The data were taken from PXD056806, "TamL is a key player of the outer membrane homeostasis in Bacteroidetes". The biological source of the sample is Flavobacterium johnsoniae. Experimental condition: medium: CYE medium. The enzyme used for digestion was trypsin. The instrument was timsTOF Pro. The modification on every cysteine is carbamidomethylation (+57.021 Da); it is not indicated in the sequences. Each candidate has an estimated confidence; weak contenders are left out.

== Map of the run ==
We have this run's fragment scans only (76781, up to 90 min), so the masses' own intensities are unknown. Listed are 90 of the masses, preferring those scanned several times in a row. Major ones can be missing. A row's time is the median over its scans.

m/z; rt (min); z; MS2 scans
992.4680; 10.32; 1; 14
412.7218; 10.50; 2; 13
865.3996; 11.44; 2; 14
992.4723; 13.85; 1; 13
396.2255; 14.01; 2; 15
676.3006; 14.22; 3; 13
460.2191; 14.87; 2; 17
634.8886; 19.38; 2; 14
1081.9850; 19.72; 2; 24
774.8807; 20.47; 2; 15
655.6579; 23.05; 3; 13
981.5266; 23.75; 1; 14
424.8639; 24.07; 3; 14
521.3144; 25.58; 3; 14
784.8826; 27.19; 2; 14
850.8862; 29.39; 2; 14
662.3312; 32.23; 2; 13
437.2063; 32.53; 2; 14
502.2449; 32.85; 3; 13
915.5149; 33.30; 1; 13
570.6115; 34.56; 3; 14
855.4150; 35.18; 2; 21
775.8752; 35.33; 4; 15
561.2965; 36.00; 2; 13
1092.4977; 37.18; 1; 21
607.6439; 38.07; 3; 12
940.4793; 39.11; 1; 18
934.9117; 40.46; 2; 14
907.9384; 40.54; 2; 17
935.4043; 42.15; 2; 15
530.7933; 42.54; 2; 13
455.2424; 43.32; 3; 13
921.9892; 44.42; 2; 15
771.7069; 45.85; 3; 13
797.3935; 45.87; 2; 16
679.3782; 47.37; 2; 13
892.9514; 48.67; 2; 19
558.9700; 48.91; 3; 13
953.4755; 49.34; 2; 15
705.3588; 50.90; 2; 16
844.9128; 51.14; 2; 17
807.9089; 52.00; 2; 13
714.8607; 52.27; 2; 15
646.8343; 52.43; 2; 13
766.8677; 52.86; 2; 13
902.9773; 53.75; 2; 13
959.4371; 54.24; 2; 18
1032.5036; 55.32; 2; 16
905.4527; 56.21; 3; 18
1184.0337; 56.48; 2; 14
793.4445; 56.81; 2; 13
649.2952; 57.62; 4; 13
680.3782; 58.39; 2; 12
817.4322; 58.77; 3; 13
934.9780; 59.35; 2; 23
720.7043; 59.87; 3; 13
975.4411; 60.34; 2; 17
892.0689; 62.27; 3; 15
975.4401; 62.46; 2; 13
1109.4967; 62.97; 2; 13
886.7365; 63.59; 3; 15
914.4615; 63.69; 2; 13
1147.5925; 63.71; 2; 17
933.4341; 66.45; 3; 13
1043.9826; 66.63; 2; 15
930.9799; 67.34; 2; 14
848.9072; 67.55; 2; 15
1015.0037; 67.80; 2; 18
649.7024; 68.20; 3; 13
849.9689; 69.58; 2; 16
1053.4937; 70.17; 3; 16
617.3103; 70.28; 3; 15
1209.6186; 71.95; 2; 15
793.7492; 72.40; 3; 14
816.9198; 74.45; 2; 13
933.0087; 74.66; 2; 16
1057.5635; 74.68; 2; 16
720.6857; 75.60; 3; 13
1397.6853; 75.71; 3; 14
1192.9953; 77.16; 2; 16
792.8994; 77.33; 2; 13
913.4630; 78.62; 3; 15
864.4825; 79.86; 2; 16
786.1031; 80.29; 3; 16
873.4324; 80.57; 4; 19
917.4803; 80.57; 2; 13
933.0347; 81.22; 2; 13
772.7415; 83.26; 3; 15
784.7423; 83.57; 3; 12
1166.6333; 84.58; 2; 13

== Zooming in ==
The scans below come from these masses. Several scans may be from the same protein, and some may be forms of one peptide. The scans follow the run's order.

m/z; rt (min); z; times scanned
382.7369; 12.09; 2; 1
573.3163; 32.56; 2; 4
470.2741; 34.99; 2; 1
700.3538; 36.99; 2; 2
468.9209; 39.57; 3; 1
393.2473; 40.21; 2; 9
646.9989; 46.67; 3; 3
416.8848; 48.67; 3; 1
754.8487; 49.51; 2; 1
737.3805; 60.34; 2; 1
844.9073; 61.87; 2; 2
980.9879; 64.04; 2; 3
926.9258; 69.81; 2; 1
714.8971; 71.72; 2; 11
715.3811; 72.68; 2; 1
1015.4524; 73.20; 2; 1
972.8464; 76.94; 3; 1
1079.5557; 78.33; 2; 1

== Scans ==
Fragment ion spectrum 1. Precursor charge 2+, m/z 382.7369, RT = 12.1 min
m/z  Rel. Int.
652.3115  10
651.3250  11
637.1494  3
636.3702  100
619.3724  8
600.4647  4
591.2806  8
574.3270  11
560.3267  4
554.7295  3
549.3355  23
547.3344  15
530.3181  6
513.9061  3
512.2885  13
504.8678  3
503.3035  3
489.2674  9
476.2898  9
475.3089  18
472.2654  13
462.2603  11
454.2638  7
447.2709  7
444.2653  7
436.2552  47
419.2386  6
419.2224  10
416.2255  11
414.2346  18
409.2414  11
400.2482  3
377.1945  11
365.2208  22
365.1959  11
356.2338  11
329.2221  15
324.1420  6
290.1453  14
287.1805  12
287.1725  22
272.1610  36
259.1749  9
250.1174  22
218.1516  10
Interpreted peaks: 218.1516 -> y2 | 365.2208 -> y3 | 436.2552 -> y4 | 549.3355 -> y5 | 636.3702 -> y6 | 329.2221 -> b3 | 400.2482 -> b4 | 547.3344 -> b5 | 419.2224 -> y4-NH3 | 272.1610 -> internal-SIA
Sequences that fit: {"KSIAFAK": "fairly high"}
Protein: Large ribosomal subunit protein uL22 (rplV, A5FMZ5)

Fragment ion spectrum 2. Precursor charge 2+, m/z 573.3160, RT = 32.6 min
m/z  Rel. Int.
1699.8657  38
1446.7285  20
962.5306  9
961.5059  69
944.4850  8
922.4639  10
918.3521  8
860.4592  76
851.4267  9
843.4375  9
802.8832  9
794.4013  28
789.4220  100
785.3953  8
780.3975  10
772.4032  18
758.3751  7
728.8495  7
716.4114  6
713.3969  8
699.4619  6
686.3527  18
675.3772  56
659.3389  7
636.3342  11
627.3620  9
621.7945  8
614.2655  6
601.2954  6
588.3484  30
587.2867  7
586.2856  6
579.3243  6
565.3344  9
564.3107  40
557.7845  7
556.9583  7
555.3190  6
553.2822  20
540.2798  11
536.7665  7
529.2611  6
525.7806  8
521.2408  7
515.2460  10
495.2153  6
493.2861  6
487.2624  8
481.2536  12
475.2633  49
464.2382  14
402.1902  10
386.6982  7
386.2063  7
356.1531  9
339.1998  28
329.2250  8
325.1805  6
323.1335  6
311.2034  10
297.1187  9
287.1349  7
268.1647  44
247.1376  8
Interpreted peaks: 475.2633 -> y4 | 588.3484 -> y5 | 675.3772 -> y6 | 789.4220 -> y7 | 860.4592 -> y8 | 961.5059 -> y9 | 481.2536 -> y9(2+) | 386.2063 -> y7-H2O(2+) | 386.6982 -> y7-NH3(2+) | 843.4375 -> y8-NH3 | 944.4850 -> y9-NH3 | 268.1647 -> b3-H2O | 339.1998 -> b4-H2O | 540.2798 -> b6-H2O | 564.3107 -> parent-H2O(2+) | 287.1349 -> internal-TAN
Sequences that fit: {"ALTANSISVNR": "high"}
Protein: Tyrosine--tRNA ligase (tyrS, A5FMI1)

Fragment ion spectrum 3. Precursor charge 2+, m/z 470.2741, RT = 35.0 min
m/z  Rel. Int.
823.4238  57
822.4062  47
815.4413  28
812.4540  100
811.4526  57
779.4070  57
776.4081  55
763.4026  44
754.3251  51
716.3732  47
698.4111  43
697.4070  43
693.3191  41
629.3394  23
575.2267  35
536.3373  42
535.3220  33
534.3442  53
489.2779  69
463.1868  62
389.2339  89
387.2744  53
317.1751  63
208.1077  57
Interpreted peaks: 387.2744 -> y3 | 534.3442 -> y4 | 697.4070 -> y5 | 811.4526 -> y6
Sequences that fit: {"KNYFVIR": "high"}
Protein: Tyrosine--tRNA ligase (tyrS, A5FMI1)

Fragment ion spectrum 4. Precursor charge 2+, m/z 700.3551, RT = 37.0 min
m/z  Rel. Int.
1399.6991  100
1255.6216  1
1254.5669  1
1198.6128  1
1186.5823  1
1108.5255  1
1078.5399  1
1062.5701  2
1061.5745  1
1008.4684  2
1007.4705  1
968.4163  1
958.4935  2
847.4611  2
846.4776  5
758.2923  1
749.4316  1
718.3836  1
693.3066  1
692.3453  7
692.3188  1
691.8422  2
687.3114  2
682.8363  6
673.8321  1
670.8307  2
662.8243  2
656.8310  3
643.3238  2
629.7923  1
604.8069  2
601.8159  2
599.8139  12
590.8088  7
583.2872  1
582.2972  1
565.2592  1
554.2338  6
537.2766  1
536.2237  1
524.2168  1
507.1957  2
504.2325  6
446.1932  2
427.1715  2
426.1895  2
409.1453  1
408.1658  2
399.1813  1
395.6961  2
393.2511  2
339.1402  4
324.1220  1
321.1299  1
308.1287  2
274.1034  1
Interpreted peaks: 393.2511 -> y3 | 749.4316 -> y6 | 846.4776 -> y7 | 1061.5745 -> y9 | 1198.6128 -> y10 | 599.8139 -> y10(2+) | 656.8310 -> y11(2+) | 339.1402 -> b3 | 554.2338 -> b5 | 1007.4705 -> b9 | 504.2325 -> b9(2+) | 590.8088 -> y10-H2O(2+) | 321.1299 -> b3-H2O | 408.1658 -> b4-H2O | 409.1453 -> b4-NH3 | 536.2237 -> b5-H2O | 691.8422 -> parent-NH3(2+) | 1399.6991 -> parent
Sequences that fit: {"SNHSQPIQDVFK": "high"}
Protein: Amidophosphoribosyltransferase (SAMN05444388_101811, A0A1M6Q1S5)

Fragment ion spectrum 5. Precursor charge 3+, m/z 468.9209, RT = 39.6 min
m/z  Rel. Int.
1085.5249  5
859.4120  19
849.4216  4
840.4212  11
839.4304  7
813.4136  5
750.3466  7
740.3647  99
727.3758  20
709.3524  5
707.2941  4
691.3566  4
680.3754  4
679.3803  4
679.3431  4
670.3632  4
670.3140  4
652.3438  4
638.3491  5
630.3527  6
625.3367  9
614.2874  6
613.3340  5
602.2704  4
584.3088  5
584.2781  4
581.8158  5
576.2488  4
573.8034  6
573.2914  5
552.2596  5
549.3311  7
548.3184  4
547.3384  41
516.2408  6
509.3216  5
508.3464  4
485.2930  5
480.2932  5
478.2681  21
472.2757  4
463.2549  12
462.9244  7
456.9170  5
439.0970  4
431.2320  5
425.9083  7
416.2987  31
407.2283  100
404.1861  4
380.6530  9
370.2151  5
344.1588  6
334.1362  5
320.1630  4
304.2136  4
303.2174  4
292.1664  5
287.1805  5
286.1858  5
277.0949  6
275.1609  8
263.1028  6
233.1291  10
Interpreted peaks: 303.2174 -> y2 | 416.2987 -> y3 | 547.3384 -> y4 | 581.8158 -> y10(2+) | 638.3491 -> y11(2+) | 425.9083 -> y11(3+) | 613.3340 -> b5 | 670.3632 -> b6 | 727.3758 -> b7 | 286.1858 -> y2-NH3 | 573.2914 -> y10-NH3(2+) | 480.2932 -> b4-H2O | 652.3438 -> b6-H2O | 709.3524 -> b7-H2O | 1085.5249 -> b10-NH3 | 462.9244 -> parent-H2O(3+)
Sequences that fit: {"EIRVDGGMMLKR": "high"}
Protein: Large ribosomal subunit protein uL22 (rplV, A5FMZ5)

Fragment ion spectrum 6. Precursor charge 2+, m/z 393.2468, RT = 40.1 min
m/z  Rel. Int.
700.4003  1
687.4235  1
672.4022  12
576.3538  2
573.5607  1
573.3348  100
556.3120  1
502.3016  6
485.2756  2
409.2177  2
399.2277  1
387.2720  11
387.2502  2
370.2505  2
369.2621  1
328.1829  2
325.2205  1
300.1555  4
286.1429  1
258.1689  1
Interpreted peaks: 387.2720 -> y3 | 502.3016 -> y4 | 573.3348 -> y5 | 672.4022 -> y6 | 399.2277 -> b4 | 369.2621 -> y3-H2O | 370.2505 -> y3-NH3 | 485.2756 -> y4-NH3 | 556.3120 -> y5-NH3 | 300.1555 -> internal-ADL
Sequences that fit: {"LVADLVR": "high"}
Protein: Large ribosomal subunit protein uL22 (rplV, A5FMZ5)

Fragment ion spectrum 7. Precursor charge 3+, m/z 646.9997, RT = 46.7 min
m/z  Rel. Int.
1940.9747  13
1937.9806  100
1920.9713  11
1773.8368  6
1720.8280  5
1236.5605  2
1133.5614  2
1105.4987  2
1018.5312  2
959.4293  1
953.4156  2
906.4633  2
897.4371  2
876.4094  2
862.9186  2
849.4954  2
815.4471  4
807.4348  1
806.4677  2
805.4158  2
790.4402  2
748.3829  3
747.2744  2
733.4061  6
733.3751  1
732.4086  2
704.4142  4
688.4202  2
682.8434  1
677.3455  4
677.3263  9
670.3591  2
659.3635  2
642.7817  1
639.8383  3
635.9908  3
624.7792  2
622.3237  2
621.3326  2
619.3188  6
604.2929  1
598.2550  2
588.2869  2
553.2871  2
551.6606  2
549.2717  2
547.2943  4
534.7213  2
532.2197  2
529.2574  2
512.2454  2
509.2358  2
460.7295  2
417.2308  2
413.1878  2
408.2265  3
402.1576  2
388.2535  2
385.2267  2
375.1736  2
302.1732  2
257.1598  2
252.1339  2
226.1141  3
Interpreted peaks: no ion series assigned
Sequences that fit: unidentified
Several fragments fit a peptide of similar m/z: RVEFSITANDKMVNDAK (3+), giving 619.3188 -> b5 | 677.3263 -> y6 | 732.4086 -> b6 | 1018.5312 -> b9 | 1133.5614 -> b10 | 1720.8280 -> b15

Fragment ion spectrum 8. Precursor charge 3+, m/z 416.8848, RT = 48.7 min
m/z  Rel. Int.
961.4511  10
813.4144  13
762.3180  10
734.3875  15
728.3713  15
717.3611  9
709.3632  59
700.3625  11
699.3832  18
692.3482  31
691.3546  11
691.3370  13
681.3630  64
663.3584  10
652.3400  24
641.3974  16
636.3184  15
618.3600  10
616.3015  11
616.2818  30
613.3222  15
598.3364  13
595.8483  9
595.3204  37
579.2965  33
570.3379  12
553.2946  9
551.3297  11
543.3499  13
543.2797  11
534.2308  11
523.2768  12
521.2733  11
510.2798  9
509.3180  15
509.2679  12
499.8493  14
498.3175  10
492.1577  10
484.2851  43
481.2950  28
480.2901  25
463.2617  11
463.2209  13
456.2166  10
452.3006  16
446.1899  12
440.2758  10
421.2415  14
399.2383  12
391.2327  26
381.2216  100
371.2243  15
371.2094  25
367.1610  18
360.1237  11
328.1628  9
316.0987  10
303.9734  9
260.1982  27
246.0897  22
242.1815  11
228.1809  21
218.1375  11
Against scan 5, this peptide measures about 156.11 Da lighter. Shared peaks include scan 5's b5. Moved by the same mass: that scan's y3 to 260.1982 (y2 here), y4 to 391.2327 (y3 here).
Interpreted peaks: 260.1982 -> y2 | 391.2327 -> y3 | 579.2965 -> y5 | 636.3184 -> y6 | 399.2383 -> b3 | 613.3222 -> b5 | 381.2216 -> b3-H2O | 480.2901 -> b4-H2O | 595.3204 -> b5-H2O | 652.3400 -> b6-H2O | 709.3632 -> b7-H2O | 246.0897 -> internal-GGM | 484.2851 -> internal-IRVD
Sequences that fit: {"EIRVDGGMMLK": "high"}
Protein: Large ribosomal subunit protein uL22 (rplV, A5FMZ5)

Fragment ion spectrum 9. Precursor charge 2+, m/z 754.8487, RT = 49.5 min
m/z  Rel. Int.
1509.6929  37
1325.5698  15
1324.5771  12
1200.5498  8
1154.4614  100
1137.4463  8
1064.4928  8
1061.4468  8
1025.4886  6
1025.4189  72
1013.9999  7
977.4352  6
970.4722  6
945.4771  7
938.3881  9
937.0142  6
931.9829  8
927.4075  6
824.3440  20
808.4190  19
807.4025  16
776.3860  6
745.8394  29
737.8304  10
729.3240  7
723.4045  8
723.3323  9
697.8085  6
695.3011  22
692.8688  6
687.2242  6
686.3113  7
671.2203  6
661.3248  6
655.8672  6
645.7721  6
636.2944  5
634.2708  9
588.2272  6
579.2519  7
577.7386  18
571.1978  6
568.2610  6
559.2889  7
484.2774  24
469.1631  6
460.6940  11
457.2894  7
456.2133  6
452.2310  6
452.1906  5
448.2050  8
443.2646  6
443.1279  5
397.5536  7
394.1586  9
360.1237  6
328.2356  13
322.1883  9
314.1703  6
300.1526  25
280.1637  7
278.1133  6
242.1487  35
Interpreted peaks: 322.1883 -> y2 | 695.3011 -> y5 | 824.3440 -> y6 | 938.3881 -> y7 | 1025.4189 -> y8 | 1154.4614 -> y9 | 577.7386 -> y9(2+) | 634.2708 -> y10(2+) | 1324.5771 -> y11 | 242.1487 -> b3 | 484.2774 -> b5 | 460.6940 -> y7-H2O(2+) | 1137.4463 -> y9-NH3 | 745.8394 -> parent-H2O(2+) | 1325.5698 -> y11 M+1
Sequences that fit: {"ALGIESNEEDEFR": "high"}
Protein: Methionine aminopeptidase (map, A0A1M5FWJ4)

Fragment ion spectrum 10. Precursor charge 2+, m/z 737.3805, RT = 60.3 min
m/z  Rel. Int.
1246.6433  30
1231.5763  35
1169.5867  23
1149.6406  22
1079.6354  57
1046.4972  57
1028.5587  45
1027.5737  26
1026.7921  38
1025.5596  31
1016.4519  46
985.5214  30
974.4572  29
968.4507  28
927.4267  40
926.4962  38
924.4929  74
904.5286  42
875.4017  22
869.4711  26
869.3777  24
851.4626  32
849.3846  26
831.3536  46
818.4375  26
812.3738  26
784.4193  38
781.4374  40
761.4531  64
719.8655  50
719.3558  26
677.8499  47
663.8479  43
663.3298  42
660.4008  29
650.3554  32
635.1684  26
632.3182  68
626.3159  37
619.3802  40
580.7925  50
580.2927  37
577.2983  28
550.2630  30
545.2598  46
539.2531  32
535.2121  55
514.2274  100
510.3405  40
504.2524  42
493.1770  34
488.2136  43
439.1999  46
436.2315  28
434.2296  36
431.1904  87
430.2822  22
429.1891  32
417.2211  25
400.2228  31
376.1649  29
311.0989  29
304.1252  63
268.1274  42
Interpreted peaks: 434.2296 -> y4 | 660.4008 -> y6 | 761.4531 -> y7 | 1025.5596 -> y9 | 550.2630 -> b5 | 1169.5867 -> b10
Sequences that fit: {"EVGYTYTILETGK": "high"}
Protein: GCN5-related N-acetyltransferase (Fjoh_2119, A5FI30)

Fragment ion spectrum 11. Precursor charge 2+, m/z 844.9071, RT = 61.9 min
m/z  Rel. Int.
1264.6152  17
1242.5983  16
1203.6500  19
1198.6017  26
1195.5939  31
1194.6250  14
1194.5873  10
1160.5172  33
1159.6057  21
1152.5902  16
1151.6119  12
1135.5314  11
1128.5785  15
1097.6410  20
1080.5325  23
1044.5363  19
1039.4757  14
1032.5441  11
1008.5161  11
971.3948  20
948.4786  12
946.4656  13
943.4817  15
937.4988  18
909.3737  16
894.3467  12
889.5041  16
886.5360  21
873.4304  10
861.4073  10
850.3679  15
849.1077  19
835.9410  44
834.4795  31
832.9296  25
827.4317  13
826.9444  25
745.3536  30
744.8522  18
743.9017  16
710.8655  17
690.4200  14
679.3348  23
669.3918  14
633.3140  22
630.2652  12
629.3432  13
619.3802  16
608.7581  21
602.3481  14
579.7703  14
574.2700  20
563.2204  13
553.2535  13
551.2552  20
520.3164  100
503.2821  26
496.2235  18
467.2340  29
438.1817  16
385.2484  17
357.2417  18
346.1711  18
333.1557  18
Interpreted peaks: 520.3164 -> y4 | 619.3802 -> y5 | 690.4200 -> y6 | 937.4988 -> y8 | 1008.5161 -> y9 | 1194.5873 -> y11 | 679.3348 -> y12(2+) | 744.8522 -> y13(2+) | 503.2821 -> y4-NH3 | 602.3481 -> y5-NH3 | 894.3467 -> b8-H2O | 745.3536 -> y13(2+) M+1
Sequences that fit: {"SIMYGEACSAVPLYK": "high"}
Protein: DUF2480 family protein (SAMN05444388_101768, A0A1M5HAC3)

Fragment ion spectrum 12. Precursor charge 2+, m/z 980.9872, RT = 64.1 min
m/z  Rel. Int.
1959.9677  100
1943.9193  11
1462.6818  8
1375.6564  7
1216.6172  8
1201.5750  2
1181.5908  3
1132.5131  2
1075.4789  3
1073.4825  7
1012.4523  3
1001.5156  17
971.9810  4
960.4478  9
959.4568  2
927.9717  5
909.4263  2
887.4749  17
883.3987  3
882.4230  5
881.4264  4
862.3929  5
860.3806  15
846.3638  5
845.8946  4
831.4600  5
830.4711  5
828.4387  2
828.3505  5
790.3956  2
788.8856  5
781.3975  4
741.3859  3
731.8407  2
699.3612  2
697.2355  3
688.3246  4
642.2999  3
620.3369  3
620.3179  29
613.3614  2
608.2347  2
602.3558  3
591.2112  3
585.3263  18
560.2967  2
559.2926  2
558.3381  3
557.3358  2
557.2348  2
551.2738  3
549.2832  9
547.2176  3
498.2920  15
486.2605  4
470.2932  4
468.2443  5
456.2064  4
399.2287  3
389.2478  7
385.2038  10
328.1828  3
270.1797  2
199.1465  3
Interpreted peaks: no ion series assigned
Sequences that fit: not identified
Several fragments fit a peptide of similar m/z: VVADISCDVNGPIACTIR (2+), giving 270.1797 -> b3 | 389.2478 -> y3 | 498.2920 -> b5 | 549.2832 -> y4 | 585.3263 -> b6 | 620.3179 -> y5 | 860.3806 -> b8 | 887.4749 -> y8 | 959.4568 -> b9 | 1001.5156 -> y9 | 1462.6818 -> y13

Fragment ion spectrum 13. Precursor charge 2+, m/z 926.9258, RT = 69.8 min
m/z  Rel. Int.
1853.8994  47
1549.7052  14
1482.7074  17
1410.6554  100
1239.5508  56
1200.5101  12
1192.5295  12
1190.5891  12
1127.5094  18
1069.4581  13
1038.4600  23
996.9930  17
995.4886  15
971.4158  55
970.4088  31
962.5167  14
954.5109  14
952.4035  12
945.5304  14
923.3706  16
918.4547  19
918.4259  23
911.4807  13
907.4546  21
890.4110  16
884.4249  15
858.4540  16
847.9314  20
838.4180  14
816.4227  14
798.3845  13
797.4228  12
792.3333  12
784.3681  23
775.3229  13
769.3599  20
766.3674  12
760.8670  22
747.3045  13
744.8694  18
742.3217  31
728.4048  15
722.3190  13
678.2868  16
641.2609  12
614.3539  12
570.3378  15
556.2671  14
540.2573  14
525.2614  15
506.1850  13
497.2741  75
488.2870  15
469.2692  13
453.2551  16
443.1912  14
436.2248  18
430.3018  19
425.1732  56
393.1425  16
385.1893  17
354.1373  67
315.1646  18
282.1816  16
Interpreted peaks: 742.3217 -> y5 | 970.4088 -> y7 | 1069.4581 -> y8 | 1200.5101 -> y9 | 1410.6554 -> y11 | 798.3845 -> y13(2+) | 443.1912 -> b4 | 784.3681 -> b7 | 952.4035 -> y7-H2O | 354.1373 -> b3-H2O | 425.1732 -> b4-H2O | 766.3674 -> b7-H2O | 918.4259 -> parent-NH3(2+) | 282.1816 -> internal-API | 393.1425 -> internal-NYD
Sequences that fit: {"EQNAPIMVNNYDWMK": "fairly high"}
Protein: Tyrosine--tRNA ligase (tyrS, A5FMI1)

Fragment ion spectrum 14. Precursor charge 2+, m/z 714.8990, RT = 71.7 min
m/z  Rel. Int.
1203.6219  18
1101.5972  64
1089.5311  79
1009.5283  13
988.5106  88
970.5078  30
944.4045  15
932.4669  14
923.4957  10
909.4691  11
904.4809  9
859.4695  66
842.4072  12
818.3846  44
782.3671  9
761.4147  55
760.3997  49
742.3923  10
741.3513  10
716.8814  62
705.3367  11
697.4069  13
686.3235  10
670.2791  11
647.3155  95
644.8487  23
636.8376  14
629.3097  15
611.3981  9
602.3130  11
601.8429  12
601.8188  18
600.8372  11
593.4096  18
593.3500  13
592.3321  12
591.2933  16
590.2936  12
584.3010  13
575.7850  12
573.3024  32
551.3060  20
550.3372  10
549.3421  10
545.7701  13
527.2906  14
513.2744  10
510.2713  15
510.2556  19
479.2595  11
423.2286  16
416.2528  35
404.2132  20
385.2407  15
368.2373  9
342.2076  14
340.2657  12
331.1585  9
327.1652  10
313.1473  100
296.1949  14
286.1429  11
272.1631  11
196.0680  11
Interpreted peaks: 404.2132 -> y3 | 590.2936 -> y4 | 818.3846 -> y6 | 1089.5311 -> y9 | 601.8188 -> y10(2+) | 340.2657 -> b3 | 686.3235 -> y5-H2O | 593.4096 -> b6-H2O
Sequences that fit: {"LLLSAINNWEQK": "fairly high"}
Protein: Large ribosomal subunit protein uL22 (rplV, A5FMZ5)

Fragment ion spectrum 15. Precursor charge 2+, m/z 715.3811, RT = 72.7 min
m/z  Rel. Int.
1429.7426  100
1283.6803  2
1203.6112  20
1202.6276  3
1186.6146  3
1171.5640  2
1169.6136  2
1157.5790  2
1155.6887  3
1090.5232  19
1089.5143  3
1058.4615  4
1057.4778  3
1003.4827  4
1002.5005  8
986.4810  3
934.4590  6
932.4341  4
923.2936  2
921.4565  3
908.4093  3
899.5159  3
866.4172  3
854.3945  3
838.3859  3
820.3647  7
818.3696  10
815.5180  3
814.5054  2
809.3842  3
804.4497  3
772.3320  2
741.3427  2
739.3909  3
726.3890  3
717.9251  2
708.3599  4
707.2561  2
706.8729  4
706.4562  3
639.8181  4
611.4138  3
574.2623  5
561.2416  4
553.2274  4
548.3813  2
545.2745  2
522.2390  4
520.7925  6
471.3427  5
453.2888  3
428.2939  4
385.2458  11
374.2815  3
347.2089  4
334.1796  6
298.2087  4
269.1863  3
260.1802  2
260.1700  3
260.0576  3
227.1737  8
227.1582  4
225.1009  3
Interpreted peaks: 932.4341 -> y7 | 1003.4827 -> y8 | 1090.5232 -> y9 | 1203.6112 -> y10 | 227.1737 -> b2 | 611.4138 -> b6 | 1283.6803 -> b11 | 706.8729 -> parent-NH3(2+)
Sequences that fit: {"LLLSAIN(+0.98)NWEQK": "very low", "LLLSAINN(+0.98)WEQK": "very low", "LLLSAINNWEQ(+0.98)K": "very low"}
Localization is not certain.
Protein: Large ribosomal subunit protein uL22 (rplV, A5FMZ5)

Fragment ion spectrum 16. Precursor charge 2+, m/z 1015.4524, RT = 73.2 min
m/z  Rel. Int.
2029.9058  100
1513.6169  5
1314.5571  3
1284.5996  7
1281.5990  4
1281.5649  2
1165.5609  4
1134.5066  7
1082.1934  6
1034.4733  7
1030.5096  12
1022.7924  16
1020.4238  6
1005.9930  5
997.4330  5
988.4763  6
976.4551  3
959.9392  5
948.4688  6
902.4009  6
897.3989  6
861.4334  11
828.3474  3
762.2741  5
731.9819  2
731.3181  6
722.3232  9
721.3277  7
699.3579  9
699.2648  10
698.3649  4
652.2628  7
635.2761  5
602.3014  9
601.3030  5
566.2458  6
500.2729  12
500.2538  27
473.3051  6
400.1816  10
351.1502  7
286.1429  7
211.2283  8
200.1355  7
Interpreted peaks: 500.2538 -> y5 | 601.3030 -> y6 | 698.3649 -> y7 | 861.4334 -> y8 | 976.4551 -> y9 | 1134.5066 -> y11 | 1281.5990 -> y12 | 400.1816 -> b4 | 997.4330 -> b8 | 731.3181 -> b6-H2O | 1314.5571 -> b11-H2O | 1513.6169 -> b13-NH3 | 200.1355 -> a2 | 2029.9058 -> parent
Sequences that fit: {"NLGDWYFTGDYPTPGGNR": "high"}
Protein: Amidophosphoribosyltransferase (SAMN05444388_101811, A0A1M6Q1S5)

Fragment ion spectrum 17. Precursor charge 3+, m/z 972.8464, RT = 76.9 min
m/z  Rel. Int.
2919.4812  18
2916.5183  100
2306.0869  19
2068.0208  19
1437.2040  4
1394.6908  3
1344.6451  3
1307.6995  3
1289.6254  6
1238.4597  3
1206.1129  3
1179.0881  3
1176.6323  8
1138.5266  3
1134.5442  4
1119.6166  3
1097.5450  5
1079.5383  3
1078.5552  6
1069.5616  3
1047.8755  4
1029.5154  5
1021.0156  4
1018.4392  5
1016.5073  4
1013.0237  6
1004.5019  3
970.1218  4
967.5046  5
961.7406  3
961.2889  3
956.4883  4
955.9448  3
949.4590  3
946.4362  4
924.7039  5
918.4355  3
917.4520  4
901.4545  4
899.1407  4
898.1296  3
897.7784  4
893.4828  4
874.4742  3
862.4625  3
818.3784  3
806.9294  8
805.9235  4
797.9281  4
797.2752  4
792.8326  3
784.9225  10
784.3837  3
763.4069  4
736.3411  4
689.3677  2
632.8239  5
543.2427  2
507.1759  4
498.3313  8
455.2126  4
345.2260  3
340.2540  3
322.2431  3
Interpreted peaks: 1119.6166 -> y10 | 1176.6323 -> y11 | 2306.0869 -> y20 | 340.2540 -> b3 | 498.3313 -> b5 | 956.4883 -> b17(2+) | 1013.0237 -> b18(2+) | 1206.1129 -> b22(2+) | 874.4742 -> y8-H2O | 322.2431 -> b3-H2O | 797.9281 -> b14-NH3(2+) | 1004.5019 -> b18-NH3(2+) | 2916.5183 -> parent
Sequences that fit: {"LLLSAINNWEQKNSEGNLEEAGLFVK": "fairly high"}
Protein: Large ribosomal subunit protein uL22 (rplV, A5FMZ5)

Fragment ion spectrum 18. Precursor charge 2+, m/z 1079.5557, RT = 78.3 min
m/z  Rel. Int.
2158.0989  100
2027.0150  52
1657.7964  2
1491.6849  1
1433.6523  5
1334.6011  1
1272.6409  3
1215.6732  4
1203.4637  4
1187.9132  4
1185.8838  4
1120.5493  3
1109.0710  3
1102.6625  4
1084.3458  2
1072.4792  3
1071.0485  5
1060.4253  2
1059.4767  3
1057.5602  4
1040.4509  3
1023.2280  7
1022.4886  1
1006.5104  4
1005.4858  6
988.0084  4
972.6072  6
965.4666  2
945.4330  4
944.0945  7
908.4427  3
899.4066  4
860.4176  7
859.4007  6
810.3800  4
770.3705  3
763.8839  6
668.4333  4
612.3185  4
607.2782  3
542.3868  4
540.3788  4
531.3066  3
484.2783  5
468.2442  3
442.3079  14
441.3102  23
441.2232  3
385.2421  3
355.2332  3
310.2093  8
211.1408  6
Interpreted peaks: 441.3102 -> y4 | 540.3788 -> y5 | 668.4333 -> y6 | 1215.6732 -> y10 | 355.2332 -> b4 | 484.2783 -> b5 | 1334.6011 -> b12 | 859.4007 -> b15(2+) | 2027.0150 -> b18 | 1657.7964 -> y14-NH3 | 1040.4509 -> b10-H2O | 899.4066 -> b16-NH3(2+) | 1005.4858 -> b18-NH3(2+) | 1071.0485 -> parent-NH3(2+) | 2158.0989 -> parent | 531.3066 -> internal-FRQV
Sequences that fit: {"ALGIESNEEDEFRQVPLVL": "fairly high"}
Protein: Methionine aminopeptidase (map, A0A1M5FWJ4)

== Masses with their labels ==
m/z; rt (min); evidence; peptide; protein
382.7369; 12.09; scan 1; KSIAFAK; rplV
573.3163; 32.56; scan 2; ALTANSISVNR; tyrS
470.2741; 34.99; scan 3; KNYFVIR; tyrS
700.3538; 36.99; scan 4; SNHSQPIQDVFK; Amidophosphoribosyltransferase (A0A1M6Q1S5)
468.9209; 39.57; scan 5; EIRVDGGMMLKR; rplV
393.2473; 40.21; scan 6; LVADLVR; rplV
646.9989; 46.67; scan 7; unassigned; -
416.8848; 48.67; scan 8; EIRVDGGMMLK; rplV
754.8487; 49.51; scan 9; ALGIESNEEDEFR; map
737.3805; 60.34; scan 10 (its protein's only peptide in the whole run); EVGYTYTILETGK; GCN5-related N-acetyltransferase (A5FI30) (rests on one peptide)
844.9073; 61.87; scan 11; SIMYGEACSAVPLYK; DUF2480 family protein (A0A1M5HAC3)
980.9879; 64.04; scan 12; unassigned; -
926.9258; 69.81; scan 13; EQNAPIMVNNYDWMK; tyrS
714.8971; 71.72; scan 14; LLLSAINNWEQK; rplV
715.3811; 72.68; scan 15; LLLSAIN(+0.98)NWEQK (site uncertain); rplV
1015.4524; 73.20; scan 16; NLGDWYFTGDYPTPGGNR; Amidophosphoribosyltransferase (A0A1M6Q1S5)
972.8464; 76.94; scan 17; LLLSAINNWEQKNSEGNLEEAGLFVK; rplV
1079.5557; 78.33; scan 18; ALGIESNEEDEFRQVPLVL; map

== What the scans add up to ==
- Scans 1, 5, 6, 8, 14, 15 and 17: 6 peptides of Large ribosomal subunit protein uL22 (rplV, A5FMZ5). These scans cover residues 17-23, 36-42 and 67-104 of its 137 residues.
- Scans 2, 3 and 13: 3 peptides of Tyrosine--tRNA ligase (tyrS, A5FMI1). These scans cover residues 114-128, 386-396 and 423-429 of its 431 residues.
- Scans 4 and 16: 2 peptides of Amidophosphoribosyltransferase (SAMN05444388_101811, A0A1M6Q1S5). These scans cover residues 73-84 and 597-614 of its 632 residues.
- Scans 9 and 18: 2 peptides of Methionine aminopeptidase (map, A0A1M5FWJ4). These scans cover residues 262-280 of its 280 residues.